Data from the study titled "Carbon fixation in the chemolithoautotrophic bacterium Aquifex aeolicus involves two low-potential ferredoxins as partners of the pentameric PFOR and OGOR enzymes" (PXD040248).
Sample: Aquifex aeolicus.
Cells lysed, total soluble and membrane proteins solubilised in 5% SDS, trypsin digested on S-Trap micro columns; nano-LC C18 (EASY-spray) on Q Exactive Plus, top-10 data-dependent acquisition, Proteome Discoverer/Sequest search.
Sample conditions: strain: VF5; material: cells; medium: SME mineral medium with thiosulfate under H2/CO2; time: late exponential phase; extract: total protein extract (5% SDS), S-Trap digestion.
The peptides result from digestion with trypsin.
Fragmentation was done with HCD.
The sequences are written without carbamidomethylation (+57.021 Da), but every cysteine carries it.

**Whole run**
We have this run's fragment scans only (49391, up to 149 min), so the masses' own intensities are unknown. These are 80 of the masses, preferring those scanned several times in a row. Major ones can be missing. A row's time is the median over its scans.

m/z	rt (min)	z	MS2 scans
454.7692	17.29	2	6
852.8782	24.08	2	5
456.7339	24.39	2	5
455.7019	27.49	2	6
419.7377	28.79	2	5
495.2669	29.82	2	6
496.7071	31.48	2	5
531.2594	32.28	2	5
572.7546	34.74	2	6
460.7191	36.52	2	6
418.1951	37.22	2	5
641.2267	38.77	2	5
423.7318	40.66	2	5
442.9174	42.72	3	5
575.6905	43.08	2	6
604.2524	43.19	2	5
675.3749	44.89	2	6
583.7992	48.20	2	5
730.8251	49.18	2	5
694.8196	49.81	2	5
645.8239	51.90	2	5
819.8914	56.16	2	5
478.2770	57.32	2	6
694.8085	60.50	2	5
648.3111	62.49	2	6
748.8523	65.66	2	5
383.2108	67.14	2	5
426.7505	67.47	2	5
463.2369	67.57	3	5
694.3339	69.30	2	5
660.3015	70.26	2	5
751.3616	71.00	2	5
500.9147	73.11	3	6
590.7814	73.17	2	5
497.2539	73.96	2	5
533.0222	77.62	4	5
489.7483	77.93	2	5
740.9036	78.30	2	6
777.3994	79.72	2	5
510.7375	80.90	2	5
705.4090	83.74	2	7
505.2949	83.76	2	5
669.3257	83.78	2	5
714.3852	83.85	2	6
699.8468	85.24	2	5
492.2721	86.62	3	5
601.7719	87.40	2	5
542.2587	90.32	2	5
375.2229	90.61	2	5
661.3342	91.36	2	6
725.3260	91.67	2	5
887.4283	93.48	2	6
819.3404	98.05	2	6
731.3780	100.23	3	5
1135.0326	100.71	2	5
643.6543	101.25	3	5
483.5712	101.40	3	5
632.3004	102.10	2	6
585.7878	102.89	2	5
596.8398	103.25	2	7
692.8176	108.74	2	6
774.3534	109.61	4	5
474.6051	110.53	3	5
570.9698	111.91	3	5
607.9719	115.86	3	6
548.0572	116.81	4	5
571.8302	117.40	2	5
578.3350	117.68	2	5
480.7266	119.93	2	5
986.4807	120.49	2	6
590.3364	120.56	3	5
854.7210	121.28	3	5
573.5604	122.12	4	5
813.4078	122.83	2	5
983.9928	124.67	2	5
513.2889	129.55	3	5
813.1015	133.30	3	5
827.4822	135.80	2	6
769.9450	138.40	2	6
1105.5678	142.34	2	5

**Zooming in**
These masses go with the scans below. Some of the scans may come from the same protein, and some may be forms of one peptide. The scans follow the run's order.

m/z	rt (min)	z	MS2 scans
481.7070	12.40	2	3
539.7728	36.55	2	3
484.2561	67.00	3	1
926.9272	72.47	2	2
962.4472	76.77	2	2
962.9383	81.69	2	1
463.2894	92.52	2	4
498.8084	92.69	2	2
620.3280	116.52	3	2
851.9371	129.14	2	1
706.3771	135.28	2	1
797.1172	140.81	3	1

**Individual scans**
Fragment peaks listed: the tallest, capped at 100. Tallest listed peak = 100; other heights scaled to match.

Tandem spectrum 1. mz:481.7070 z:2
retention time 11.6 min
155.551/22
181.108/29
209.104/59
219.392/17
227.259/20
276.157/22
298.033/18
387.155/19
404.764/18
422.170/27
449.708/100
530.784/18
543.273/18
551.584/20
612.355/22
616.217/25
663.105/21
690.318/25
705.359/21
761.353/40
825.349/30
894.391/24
Assignments: 276.157 y2 +EK, 825.349 y7, 209.104 b2 +HA, 616.217 b5 +EM[Oxidation]M, 761.353 y7-CH4SO, 181.108 a2, 449.708 parent-CH4SO++
Best hit: HAEM[Oxidation]MAEK - 60%; or HAEMM[Oxidation]AEK - 35%
Protein: Arginine biosynthesis bifunctional protein ArgJ (argJ, O67100)

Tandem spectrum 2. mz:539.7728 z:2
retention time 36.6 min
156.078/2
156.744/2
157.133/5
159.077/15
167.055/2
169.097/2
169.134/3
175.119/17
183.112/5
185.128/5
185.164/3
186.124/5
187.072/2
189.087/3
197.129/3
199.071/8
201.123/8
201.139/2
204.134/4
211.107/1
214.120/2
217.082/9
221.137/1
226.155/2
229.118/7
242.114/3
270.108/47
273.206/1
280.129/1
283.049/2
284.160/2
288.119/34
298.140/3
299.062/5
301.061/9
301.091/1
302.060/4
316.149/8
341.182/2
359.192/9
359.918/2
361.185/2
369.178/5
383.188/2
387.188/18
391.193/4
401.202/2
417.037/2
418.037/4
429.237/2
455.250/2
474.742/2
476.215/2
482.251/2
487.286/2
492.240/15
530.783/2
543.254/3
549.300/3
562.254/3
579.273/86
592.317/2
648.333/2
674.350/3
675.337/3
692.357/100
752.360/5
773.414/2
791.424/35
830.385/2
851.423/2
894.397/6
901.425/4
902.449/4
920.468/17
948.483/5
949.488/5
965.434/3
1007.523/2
Assignments: 175.119 y1 +R, 391.193 y3 +TD, 492.240 y4 +T, 579.273 y5 +S, 692.357 y6 +I, 791.424 y7 +V, 920.468 y8 +E, 159.077 b2 +AS, 288.119 b3 +E, 387.188 b4 +V, 674.350 y6-H2O, 675.337 y6-NH3, 773.414 y7-H2O, 902.449 y8-H2O, 270.108 b3-H2O, 369.178 b4-H2O, 359.192 a4, 183.112 int IS-H2O, 189.087 int ST, 199.071 int SE-H2O, 201.123 int IS, 211.107 int EV-H2O, 217.082 int SE, 229.118 int EV, 298.140 int SEV-H2O, 316.149 int SEV, 429.237 int SEVI
Best hit: ASEVISTTDR - 99%
Protein: Arginine biosynthesis bifunctional protein ArgJ (argJ, O67100)

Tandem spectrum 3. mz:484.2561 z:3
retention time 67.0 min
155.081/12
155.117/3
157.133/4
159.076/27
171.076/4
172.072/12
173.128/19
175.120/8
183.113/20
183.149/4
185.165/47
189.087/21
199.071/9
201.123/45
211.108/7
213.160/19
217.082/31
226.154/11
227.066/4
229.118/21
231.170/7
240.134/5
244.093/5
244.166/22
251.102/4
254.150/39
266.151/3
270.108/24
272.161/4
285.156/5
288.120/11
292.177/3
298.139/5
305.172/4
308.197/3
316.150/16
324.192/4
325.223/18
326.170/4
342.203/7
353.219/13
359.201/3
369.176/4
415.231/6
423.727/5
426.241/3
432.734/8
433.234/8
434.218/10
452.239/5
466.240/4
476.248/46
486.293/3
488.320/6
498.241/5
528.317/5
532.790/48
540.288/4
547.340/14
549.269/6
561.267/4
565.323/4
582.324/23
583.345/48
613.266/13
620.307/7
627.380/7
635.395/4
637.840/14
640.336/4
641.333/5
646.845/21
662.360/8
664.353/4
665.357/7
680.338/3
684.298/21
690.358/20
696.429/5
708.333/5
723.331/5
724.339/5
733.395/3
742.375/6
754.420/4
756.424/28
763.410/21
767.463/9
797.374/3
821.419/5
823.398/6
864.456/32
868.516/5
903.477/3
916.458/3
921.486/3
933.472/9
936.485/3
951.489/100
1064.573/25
Against scan 2, the neutral mass is about 372.22 Da heavier. Shared peaks include scan 2's b2 and b3. Moved by the same mass: scan 2's y1 to 547.340 (y4 here), y3 to 763.410 (y6 here), y4 to 864.456 (y7 here), y5 to 951.489 (y8 here), y6 to 1064.573 (y9 here).
Assignments: 244.166 y2 +PK, 547.340 y4 +RF, 662.360 y5 +D, 763.410 y6 +T, 864.456 y7 +T, 432.734 y7++, 951.489 y8 +S, 476.248 y8++, 1064.573 y9 +I, 532.790 y9++, 582.324 y10++ +V, 646.845 y11++ +E, 690.358 y12++ +S, 159.076 b2 +AS, 288.120 b3 +E, 226.154 y2-H2O, 423.727 y7-H2O++, 933.472 y8-H2O, 637.840 y11-H2O++, 270.108 b3-H2O, 369.176 b4-H2O, 298.139 int SEV-H2O, 316.150 int SEV, 433.234 y7++ isotope
Best hit: ASEVISTTDRFPK - 99%
Protein: Arginine biosynthesis bifunctional protein ArgJ (argJ, O67100)
Apparently also in the isolation window: VIEVLGNPK/2 at m/z 484.79, with 213.160 b2, 342.203 b3, 415.231 y4, 528.317 y5, 627.380 y6, 756.424 y7

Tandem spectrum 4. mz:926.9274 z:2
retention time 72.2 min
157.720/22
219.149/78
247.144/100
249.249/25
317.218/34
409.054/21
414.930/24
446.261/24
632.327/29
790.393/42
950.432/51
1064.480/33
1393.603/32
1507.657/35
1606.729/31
Assignments: 317.218 y3 +GIK, 446.261 y4 +E, 632.327 y6 +GE, 790.393 y8 +GT, 950.432 y9 +C, 1064.480 y10 +N, 1393.603 y14, 1507.657 y15 +N, 1606.729 y16 +V, 247.144 b2 +FV, 219.149 a2
Best hit: FVVNSGNANCGTGEEGIK - 99%
Protein: Arginine biosynthesis bifunctional protein ArgJ (argJ, O67100)

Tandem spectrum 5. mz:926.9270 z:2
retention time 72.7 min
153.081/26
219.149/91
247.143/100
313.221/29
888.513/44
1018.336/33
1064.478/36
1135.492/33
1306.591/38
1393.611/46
The same precursor as scan 4 and at about the same time. Shared peaks include that scan's b2, y10 and y14.
Assignments: 1064.478 y10, 1135.492 y11 +A, 1306.591 y13 +GN, 1393.611 y14 +S, 247.143 b2 +FV, 219.149 a2
Best hit: FVVNSGNANCGTGEEGIK - 90%
Protein: Arginine biosynthesis bifunctional protein ArgJ (argJ, O67100)

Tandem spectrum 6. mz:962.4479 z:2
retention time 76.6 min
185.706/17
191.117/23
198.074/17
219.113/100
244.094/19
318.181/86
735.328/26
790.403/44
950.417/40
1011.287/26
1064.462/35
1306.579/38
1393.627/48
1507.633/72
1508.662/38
Relative to scan 4, this peptide measures about 71.04 Da heavier. Shared peaks include scan 4's y8, y9, y10, y14 and y15. Shifted by that mass: that scan's b2 to 318.181 (b3 here).
Assignments: 790.403 y8, 950.417 y9 +C, 1064.462 y10 +N, 1306.579 y13 +GNA, 1393.627 y14 +S, 1507.633 y15 +N, 219.113 b2 +AF, 318.181 b3 +V, 191.117 a2
Best hit: AFVVNSGNANCGTGEEGIK - 90%
Protein: Arginine biosynthesis bifunctional protein ArgJ (argJ, O67100)

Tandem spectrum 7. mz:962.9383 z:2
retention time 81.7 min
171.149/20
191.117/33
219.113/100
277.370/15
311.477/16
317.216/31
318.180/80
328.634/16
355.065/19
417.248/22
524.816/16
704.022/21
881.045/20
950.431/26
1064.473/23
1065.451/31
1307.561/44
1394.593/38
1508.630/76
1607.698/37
Relative to scan 6, this peptide measures about 0.98 Da heavier. Shared peaks include scan 6's b2, b3 and y9. Moved by the same mass: scan 6's y10 to 1065.451, y13 to 1307.561, y14 to 1394.593, y15 to 1508.630.
Assignments: 317.216 y3 +GIK, 950.431 y9, 1065.451 y10 +N[Deamidated], 1307.561 y13 +GNA, 1394.593 y14 +S, 1508.630 y15 +N, 1607.698 y16 +V, 219.113 b2 +AF, 318.180 b3 +V, 417.248 b4 +V, 191.117 a2
Best hit: AFVVNSGNAN[Deamidated]CGTGEEGIK - 65%; or AFVVNSGN[Deamidated]ANCGTGEEGIK - 25%
Protein: Arginine biosynthesis bifunctional protein ArgJ (argJ, O67100)

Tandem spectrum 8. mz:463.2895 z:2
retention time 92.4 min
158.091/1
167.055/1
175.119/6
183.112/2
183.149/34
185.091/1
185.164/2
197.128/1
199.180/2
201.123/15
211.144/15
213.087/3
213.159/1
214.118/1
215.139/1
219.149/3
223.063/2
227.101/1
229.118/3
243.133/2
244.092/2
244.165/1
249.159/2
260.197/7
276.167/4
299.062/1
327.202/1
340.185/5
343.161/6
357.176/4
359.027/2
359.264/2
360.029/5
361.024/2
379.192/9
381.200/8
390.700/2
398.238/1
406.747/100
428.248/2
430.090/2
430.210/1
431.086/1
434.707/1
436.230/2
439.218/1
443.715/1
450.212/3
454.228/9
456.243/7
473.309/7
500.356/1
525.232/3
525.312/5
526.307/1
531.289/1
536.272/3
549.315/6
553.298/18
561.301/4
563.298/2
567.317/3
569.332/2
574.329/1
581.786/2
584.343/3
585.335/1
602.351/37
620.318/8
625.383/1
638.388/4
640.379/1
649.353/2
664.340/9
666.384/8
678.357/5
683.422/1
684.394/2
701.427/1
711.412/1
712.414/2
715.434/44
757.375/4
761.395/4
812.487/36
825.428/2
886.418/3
Assignments: 260.197 y2 +LK, 359.264 y3 +V, 473.309 y4 +N, 602.351 y5 +E, 715.434 y6 +I, 812.487 y7 +P, 406.747 y7++, 211.144 b2 +LP, 567.317 b5 +IEN, 666.384 b6 +V, 584.343 y5-H2O, 398.238 y7-NH3++, 649.353 b6-NH3, 183.149 a2, 638.388 a6, 185.164 int VL-CO, 213.159 int VL, 214.118 int NV, 215.139 int IE-CO, 243.133 int IE, 244.092 int EN, 327.202 int NVL, 340.185 int PIE, 343.161 int ENV, 357.176 int IEN, 454.228 int PIEN, 456.243 int IENV, 553.298 int PIENV
Best hit: LPIENVLK - 99%
Protein: Arginine biosynthesis bifunctional protein ArgJ (argJ, O67100)

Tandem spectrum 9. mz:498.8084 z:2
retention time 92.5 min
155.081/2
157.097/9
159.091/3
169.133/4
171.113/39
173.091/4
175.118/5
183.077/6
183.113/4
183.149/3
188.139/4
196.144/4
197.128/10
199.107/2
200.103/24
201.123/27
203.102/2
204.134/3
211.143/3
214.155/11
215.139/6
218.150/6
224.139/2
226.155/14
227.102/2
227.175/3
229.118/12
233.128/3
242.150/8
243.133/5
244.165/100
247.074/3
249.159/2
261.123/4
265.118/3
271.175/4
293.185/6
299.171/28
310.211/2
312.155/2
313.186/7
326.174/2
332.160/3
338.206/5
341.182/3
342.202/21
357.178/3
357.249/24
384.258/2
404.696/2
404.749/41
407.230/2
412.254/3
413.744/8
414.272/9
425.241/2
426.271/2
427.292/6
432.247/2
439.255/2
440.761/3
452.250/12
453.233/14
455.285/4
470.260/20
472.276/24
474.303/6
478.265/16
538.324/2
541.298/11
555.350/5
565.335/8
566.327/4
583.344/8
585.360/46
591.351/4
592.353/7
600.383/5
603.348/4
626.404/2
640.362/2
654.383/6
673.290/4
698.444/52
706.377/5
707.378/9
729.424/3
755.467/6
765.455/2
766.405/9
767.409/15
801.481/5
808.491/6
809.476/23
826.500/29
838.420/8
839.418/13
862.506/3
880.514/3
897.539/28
Assignments: 244.165 y2 +PK, 357.249 y3 +I, 472.276 y4 +D, 585.360 y5 +L, 293.185 y5++, 698.444 y6 +I, 826.500 y7 +Q, 897.539 y8 +A, 171.113 b2 +VA, 299.171 b3 +Q, 412.254 b4 +I, 640.362 b6 +LD, 226.155 y2-H2O, 808.491 y7-H2O, 809.476 y7-NH3, 404.749 y7-H2O++, 880.514 y8-NH3, 440.761 y8-NH3++, 271.175 a3, 384.258 a4, 183.149 int IP-CO, 200.103 int AQ, 201.123 int LD-CO, 211.143 int IP, 214.155 int QI-CO, 227.175 int IL, 229.118 int LD, 242.150 int QI, 313.186 int AQI, 342.202 int ILD, 426.271 int AQIL, 439.255 int LDIP, 455.285 int ILDI, 470.260 int QILD
Best hit: VAQILDIPK - 99%
Protein: Arginine biosynthesis bifunctional protein ArgJ (argJ, O67100)

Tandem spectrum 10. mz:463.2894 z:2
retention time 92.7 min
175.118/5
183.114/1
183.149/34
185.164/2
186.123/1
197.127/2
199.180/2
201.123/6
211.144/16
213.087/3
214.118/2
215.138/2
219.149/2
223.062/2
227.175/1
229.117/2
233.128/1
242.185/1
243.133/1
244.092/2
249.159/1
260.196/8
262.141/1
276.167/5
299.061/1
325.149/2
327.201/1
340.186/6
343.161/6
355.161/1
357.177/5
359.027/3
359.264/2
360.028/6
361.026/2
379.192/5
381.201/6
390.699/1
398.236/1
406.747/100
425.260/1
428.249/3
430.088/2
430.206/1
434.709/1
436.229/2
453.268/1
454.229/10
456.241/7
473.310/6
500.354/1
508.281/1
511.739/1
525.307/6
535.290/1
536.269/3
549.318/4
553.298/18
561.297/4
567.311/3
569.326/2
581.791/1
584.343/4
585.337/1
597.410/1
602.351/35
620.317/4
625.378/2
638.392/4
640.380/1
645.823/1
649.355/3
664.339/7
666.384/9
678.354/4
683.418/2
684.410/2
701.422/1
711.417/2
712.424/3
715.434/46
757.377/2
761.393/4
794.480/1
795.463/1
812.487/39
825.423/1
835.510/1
The same precursor as scan 8 and at about the same time. The peaks in common include that scan's b6, y2, y3, y4, y5, y6, y7 and y7++.
Assignments: 260.196 y2 +LK, 359.264 y3 +V, 473.310 y4 +N, 602.351 y5 +E, 715.434 y6 +I, 812.487 y7 +P, 406.747 y7++, 211.144 b2 +LP, 453.268 b4 +IE, 567.311 b5 +N, 666.384 b6 +V, 242.185 y2-H2O, 584.343 y5-H2O, 794.480 y7-H2O, 795.463 y7-NH3, 398.236 y7-NH3++, 649.355 b6-NH3, 183.149 a2, 186.123 int NV-CO, 214.118 int NV, 215.138 int IE-CO, 243.133 int IE, 244.092 int EN, 325.149 int ENV-H2O, 327.201 int NVL, 340.186 int PIE, 343.161 int ENV, 357.177 int IEN, 454.229 int PIEN, 553.298 int PIENV
Best hit: LPIENVLK - 99%
Protein: Arginine biosynthesis bifunctional protein ArgJ (argJ, O67100)

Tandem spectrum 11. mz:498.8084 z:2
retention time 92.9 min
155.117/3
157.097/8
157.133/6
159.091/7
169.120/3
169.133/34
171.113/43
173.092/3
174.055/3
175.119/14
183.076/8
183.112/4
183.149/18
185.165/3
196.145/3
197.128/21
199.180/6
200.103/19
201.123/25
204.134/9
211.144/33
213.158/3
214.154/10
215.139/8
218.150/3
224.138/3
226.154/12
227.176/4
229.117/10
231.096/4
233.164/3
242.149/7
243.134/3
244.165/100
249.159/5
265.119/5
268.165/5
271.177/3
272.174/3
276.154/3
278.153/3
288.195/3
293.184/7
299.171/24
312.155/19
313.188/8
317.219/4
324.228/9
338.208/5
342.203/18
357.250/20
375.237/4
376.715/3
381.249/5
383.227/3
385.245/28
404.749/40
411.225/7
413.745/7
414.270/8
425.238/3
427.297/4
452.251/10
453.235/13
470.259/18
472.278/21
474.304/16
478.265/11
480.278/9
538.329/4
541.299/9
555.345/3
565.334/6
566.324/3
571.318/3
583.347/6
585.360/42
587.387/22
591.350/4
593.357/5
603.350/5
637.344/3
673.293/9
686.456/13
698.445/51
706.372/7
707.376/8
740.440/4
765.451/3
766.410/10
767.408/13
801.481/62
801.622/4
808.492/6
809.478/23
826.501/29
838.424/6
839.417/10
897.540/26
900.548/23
The same precursor as scan 9 and at about the same time. Recurring here: scan 9's y2, y3, y4, y5, y5++, y6, y7 and y8.
Assignments: 244.165 y2 +PK, 357.250 y3 +I, 472.278 y4 +D, 585.360 y5 +L, 293.184 y5++, 698.445 y6 +I, 826.501 y7 +Q, 897.540 y8 +A, 171.113 b2 +VA, 299.171 b3 +Q, 226.154 y2-H2O, 808.492 y7-H2O, 809.478 y7-NH3, 404.749 y7-H2O++, 271.177 a3, 313.188 int AQI, 342.203 int ILD, 470.259 int QILD
Best hit: VAQILDIPK - 99%
Protein: Arginine biosynthesis bifunctional protein ArgJ (argJ, O67100)

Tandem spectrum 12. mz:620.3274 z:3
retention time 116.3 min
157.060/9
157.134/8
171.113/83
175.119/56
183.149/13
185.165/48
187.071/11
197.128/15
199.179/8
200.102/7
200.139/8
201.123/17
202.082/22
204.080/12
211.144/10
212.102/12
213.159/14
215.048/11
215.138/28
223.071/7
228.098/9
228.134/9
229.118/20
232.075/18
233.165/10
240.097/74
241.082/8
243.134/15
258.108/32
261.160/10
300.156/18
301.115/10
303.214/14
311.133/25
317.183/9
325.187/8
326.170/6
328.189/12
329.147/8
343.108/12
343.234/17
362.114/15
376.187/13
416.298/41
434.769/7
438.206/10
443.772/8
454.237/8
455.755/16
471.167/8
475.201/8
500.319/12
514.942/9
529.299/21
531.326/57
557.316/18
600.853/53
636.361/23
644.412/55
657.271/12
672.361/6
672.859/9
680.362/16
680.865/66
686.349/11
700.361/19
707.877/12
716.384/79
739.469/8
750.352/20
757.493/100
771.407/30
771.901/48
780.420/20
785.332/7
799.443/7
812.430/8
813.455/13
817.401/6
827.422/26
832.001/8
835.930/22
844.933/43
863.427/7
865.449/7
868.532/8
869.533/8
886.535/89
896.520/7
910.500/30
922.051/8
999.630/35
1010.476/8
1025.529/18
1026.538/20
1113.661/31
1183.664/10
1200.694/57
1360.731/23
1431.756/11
Assignments: 175.119 y1 +R, 303.214 y2 +K, 416.298 y3 +L, 531.326 y4 +D, 644.412 y5 +L, 757.493 y6 +L, 886.535 y7 +E, 443.772 y7++, 500.319 y8++ +L, 1113.661 y9 +N, 1200.694 y10 +S, 600.853 y10++, 1360.731 y11 +C, 680.865 y11++, 1431.756 y12 +A, 716.384 y12++, 780.420 y13++ +Q, 844.933 y14++ +E, 171.113 b2 +GI, 300.156 b3 +E, 200.139 y3-NH3++, 868.532 y7-H2O, 434.769 y7-H2O++, 1183.664 y10-NH3, 707.877 y12-NH3++, 771.407 y13-H2O++, 771.901 y13-NH3++, 835.930 y14-H2O++, 200.102 int QA, 201.123 int LD-CO, 202.082 int SN, 204.080 int AC-CO, 215.138 int IE-CO, 228.134 int NL, 229.118 int LD, 232.075 int AC, 240.097 int EQ-H2O, 243.134 int IE, 258.108 int EQ, 311.133 int EQA-H2O, 329.147 int EQA, 362.114 int CSN, 869.533 y7-H2O isotope
Best hit: GIEQACSNLELLDLKR - 99%
Protein: Arginine biosynthesis bifunctional protein ArgJ (argJ, O67100)
Apparently also in the isolation window: VIDPLGNPLDGK/2 at m/z 619.34, with 213.159 b2, 328.189 b3, 529.299 y5, 700.361 y7, 910.500 y9, 1025.529 y10

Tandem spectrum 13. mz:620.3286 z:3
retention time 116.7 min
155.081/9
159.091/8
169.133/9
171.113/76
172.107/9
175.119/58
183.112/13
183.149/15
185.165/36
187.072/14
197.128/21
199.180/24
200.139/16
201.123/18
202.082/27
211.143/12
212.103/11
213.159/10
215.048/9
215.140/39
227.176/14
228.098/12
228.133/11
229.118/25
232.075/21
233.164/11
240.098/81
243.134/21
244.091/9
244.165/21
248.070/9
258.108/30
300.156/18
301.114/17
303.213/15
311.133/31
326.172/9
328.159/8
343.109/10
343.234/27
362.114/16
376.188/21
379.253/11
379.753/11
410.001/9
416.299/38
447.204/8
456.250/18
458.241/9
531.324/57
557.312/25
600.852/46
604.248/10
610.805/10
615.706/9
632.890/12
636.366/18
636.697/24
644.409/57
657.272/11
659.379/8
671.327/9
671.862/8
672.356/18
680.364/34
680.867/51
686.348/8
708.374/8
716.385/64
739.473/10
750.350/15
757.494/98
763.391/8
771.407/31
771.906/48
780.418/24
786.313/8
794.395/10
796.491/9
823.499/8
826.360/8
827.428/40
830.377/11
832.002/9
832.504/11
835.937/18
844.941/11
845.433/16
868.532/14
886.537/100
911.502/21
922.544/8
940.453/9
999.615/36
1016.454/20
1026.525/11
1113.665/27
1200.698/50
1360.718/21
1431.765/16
Same precursor as scan 12 and at about the same time. Shared peaks include that scan's y10, y10++, y11, y11++, y12, y12++, y13++ and y14++.
Assignments: 175.119 y1 +R, 303.213 y2 +K, 416.299 y3 +L, 531.324 y4 +D, 644.409 y5 +L, 757.494 y6 +L, 379.253 y6++, 886.537 y7 +E, 999.615 y8 +L, 1113.665 y9 +N, 1200.698 y10 +S, 600.852 y10++, 1360.718 y11 +C, 680.867 y11++, 1431.765 y12 +A, 716.385 y12++, 780.418 y13++ +Q, 844.941 y14++ +E, 171.113 b2 +GI, 300.156 b3 +E, 200.139 y3-NH3++, 868.532 y7-H2O, 671.862 y11-H2O++, 672.356 y11-NH3++, 771.407 y13-H2O++, 771.906 y13-NH3++, 835.937 y14-H2O++, 199.180 int LL-CO, 201.123 int LD-CO, 202.082 int SN, 215.140 int IE-CO, 227.176 int LL, 228.133 int NL, 229.118 int LD, 232.075 int AC, 240.098 int EQ-H2O, 243.134 int IE, 248.070 int CS, 258.108 int EQ, 362.114 int CSN
Best hit: GIEQACSNLELLDLKR - 99%
Protein: Arginine biosynthesis bifunctional protein ArgJ (argJ, O67100)

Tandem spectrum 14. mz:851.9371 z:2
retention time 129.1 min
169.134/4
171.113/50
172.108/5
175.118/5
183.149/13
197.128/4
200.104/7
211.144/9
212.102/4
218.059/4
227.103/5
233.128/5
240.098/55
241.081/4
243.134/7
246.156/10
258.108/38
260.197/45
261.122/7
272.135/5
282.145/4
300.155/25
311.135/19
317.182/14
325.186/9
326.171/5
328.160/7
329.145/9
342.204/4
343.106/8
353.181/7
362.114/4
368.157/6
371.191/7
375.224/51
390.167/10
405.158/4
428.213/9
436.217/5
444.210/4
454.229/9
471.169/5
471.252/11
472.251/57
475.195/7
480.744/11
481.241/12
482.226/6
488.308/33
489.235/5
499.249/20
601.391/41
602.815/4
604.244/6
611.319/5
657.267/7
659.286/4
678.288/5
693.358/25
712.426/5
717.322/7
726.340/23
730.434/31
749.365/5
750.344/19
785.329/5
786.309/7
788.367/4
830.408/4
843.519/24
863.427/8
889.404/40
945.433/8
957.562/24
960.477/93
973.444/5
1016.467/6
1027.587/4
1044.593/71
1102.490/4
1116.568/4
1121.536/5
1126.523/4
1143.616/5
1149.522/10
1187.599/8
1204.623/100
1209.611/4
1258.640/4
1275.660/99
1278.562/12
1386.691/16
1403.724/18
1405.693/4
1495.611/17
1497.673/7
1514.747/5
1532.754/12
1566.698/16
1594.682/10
Relative to scan 12, the neutral mass is about 156.10 Da lighter. Shared peaks include that scan's b2 and b3. Shifted by that mass: that scan's y3 to 260.197 (y2 here), y4 to 375.224 (y3 here), y5 to 488.308 (y4 here), y6 to 601.391 (y5 here), y7 to 730.434 (y6 here).
Assignments: 260.197 y2 +LK, 375.224 y3 +D, 488.308 y4 +L, 601.391 y5 +L, 730.434 y6 +E, 843.519 y7 +L, 957.562 y8 +N, 1044.593 y9 +S, 1204.623 y10 +C, 602.815 y10++, 1275.660 y11 +A, 1403.724 y12 +Q, 1532.754 y13 +E, 171.113 b2 +GI, 300.155 b3 +E, 428.213 b4 +Q, 499.249 b5 +A, 659.286 b6 +C, 973.444 b9 +SNL, 1102.490 b10 +E, 712.426 y6-H2O, 1187.599 y10-NH3, 1258.640 y11-NH3, 1386.691 y12-NH3, 693.358 y12-H2O++, 1514.747 y13-H2O, 282.145 b3-H2O, 481.241 b5-H2O, 482.226 b5-NH3, 471.252 a5, 172.108 int QA-CO, 200.104 int QA, 240.098 int EQ-H2O, 243.134 int IE, 258.108 int EQ, 311.135 int EQA-H2O, 329.145 int EQA, 342.204 int LLD, 353.181 int IEQ-H2O, 362.114 int CSN, 371.191 int IEQ, 444.210 int SNLE, 475.195 int CSNL
Best hit: GIEQACSNLELLDLK - 99%
Protein: Arginine biosynthesis bifunctional protein ArgJ (argJ, O67100)
Apparently also in the isolation window: RDPLEDYPYECGVPLYDPEAR/3 at m/z 852.06, with 175.118 y1, 246.156 y2, 272.135 b2, 472.251 y4, 611.319 b5, 726.340 b6, 750.344 y6, 863.427 y7, 889.404 b7, 960.477 y8, 1116.568 y10, 1149.522 b9, 1278.562 b10, 1495.611 b12, 1594.682 b13

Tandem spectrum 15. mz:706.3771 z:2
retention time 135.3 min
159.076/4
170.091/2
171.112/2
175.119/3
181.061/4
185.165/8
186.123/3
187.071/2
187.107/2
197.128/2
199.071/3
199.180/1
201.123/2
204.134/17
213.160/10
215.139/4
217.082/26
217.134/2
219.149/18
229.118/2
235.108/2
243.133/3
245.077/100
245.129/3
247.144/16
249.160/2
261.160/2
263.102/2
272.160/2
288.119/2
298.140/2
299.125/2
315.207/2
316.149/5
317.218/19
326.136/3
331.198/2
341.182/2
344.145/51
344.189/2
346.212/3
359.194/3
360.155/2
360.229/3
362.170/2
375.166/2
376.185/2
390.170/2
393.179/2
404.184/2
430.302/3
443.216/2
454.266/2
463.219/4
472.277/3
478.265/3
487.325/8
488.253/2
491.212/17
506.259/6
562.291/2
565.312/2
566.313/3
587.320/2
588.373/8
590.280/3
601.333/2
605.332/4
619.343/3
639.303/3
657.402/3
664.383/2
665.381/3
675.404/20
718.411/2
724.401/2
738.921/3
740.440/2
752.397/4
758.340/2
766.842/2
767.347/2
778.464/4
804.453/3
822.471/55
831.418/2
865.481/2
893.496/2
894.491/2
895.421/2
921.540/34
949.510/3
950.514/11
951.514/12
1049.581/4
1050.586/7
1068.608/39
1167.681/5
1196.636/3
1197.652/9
Assignments: 204.134 y2 +GK, 317.218 y3 +I, 430.302 y4 +I, 487.325 y5 +G, 588.373 y6 +T, 675.404 y7 +S, 822.471 y8 +F, 921.540 y9 +V, 1068.608 y10 +F, 1167.681 y11 +V, 245.077 b2 +DE, 344.145 b3 +V, 491.212 b4 +F, 590.280 b5 +V, 186.123 y2-H2O, 187.107 y2-NH3, 804.453 y8-H2O, 326.136 b3-H2O, 217.082 a2, 316.149 a3, 463.219 a4, 562.291 a5, 159.076 int TG, 171.112 int GI, 201.123 int EV-CO, 219.149 int VF-CO, 229.118 int EV, 235.108 int FS, 247.144 int VF, 272.160 int TGI, 346.212 int VFV, 359.194 int STGI, 376.185 int EVF, 393.179 int FSTG
Best hit: DEVFVFSTGIIGK - 99%
Protein: Arginine biosynthesis bifunctional protein ArgJ (argJ, O67100)

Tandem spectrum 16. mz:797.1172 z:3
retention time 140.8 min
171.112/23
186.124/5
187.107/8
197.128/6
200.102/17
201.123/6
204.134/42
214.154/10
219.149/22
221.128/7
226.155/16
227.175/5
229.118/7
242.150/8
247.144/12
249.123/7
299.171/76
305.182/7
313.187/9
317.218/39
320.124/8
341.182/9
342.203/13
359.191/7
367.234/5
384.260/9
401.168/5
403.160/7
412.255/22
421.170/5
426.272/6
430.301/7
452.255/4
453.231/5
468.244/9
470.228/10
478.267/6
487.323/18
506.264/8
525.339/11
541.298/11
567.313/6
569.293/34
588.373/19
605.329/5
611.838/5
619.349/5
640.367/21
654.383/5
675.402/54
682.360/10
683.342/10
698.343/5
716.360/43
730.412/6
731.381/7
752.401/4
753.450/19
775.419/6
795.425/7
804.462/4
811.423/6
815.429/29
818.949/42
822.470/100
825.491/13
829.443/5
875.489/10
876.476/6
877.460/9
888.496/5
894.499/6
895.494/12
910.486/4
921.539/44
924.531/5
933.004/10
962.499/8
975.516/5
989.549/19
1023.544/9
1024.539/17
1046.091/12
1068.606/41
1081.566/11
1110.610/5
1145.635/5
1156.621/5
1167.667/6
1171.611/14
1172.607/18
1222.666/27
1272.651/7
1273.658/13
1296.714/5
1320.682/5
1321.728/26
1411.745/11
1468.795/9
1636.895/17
Against scan 15, the neutral mass is about 977.59 Da heavier. Recurring here: that scan's y4, y5, y6, y7, y8, y9, y10 and y11. Shifted by that mass: scan 15's b2 to 1222.666 (b11 here), b3 to 1321.728 (b12 here), b4 to 1468.795 (b13 here).
Assignments: 204.134 y2 +GK, 317.218 y3 +I, 430.301 y4 +I, 487.323 y5 +G, 588.373 y6 +T, 675.402 y7 +S, 822.470 y8 +F, 921.539 y9 +V, 1068.606 y10 +F, 1167.667 y11 +V, 1296.714 y12 +E, 1411.745 y13 +D, 1636.895 y15 +PK, 818.949 y15++, 875.489 y16++ +I, 933.004 y17++ +D, 989.549 y18++ +L, 1046.091 y19++ +I, 1145.635 y21++ +AQ, 171.112 b2 +VA, 299.171 b3 +Q, 412.255 b4 +I, 525.339 b5 +L, 640.367 b6 +D, 753.450 b7 +I, 1222.666 b11, 611.838 b11++, 1321.728 b12 +V, 1468.795 b13 +F, 186.124 y2-H2O, 187.107 y2-NH3, 804.462 y8-H2O, 384.260 a4, 200.102 int AQ, 201.123 int LD-CO, 214.154 int QI-CO, 219.149 int VF-CO, 226.155 int PK, 227.175 int IL, 229.118 int LD, 242.150 int QI, 247.144 int VF, 313.187 int AQI, 341.182 int PKD, 342.203 int ILD, 359.191 int STGI, 426.272 int AQIL, 569.293 int PKDEV, 716.360 int PKDEVF
Best hit: VAQILDIPKDEVFVFSTGIIGK - 99%
Protein: Arginine biosynthesis bifunctional protein ArgJ (argJ, O67100)

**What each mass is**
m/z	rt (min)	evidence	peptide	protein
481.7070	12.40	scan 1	HAEM[Oxidation]MAEK (site uncertain)	argJ
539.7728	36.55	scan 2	ASEVISTTDR	argJ
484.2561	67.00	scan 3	ASEVISTTDRFPK	argJ
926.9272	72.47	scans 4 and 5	FVVNSGNANCGTGEEGIK	argJ
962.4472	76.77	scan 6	AFVVNSGNANCGTGEEGIK	argJ
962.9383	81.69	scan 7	AFVVNSGNAN[Deamidated]CGTGEEGIK (site uncertain)	argJ
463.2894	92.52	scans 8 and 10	LPIENVLK	argJ
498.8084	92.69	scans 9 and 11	VAQILDIPK	argJ
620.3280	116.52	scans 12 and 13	GIEQACSNLELLDLKR	argJ
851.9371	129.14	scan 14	GIEQACSNLELLDLK	argJ
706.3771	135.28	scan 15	DEVFVFSTGIIGK	argJ
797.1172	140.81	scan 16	VAQILDIPKDEVFVFSTGIIGK	argJ

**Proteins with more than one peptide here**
- Scans 1, 2, 3, 4, 5, 6, 7, 8, 9, 10, 11, 12, 13, 14, 15 and 16: 11 peptides of Arginine biosynthesis bifunctional protein ArgJ (argJ, O67100). These scans cover residues 61-109 and 111-147 of its 379 residues.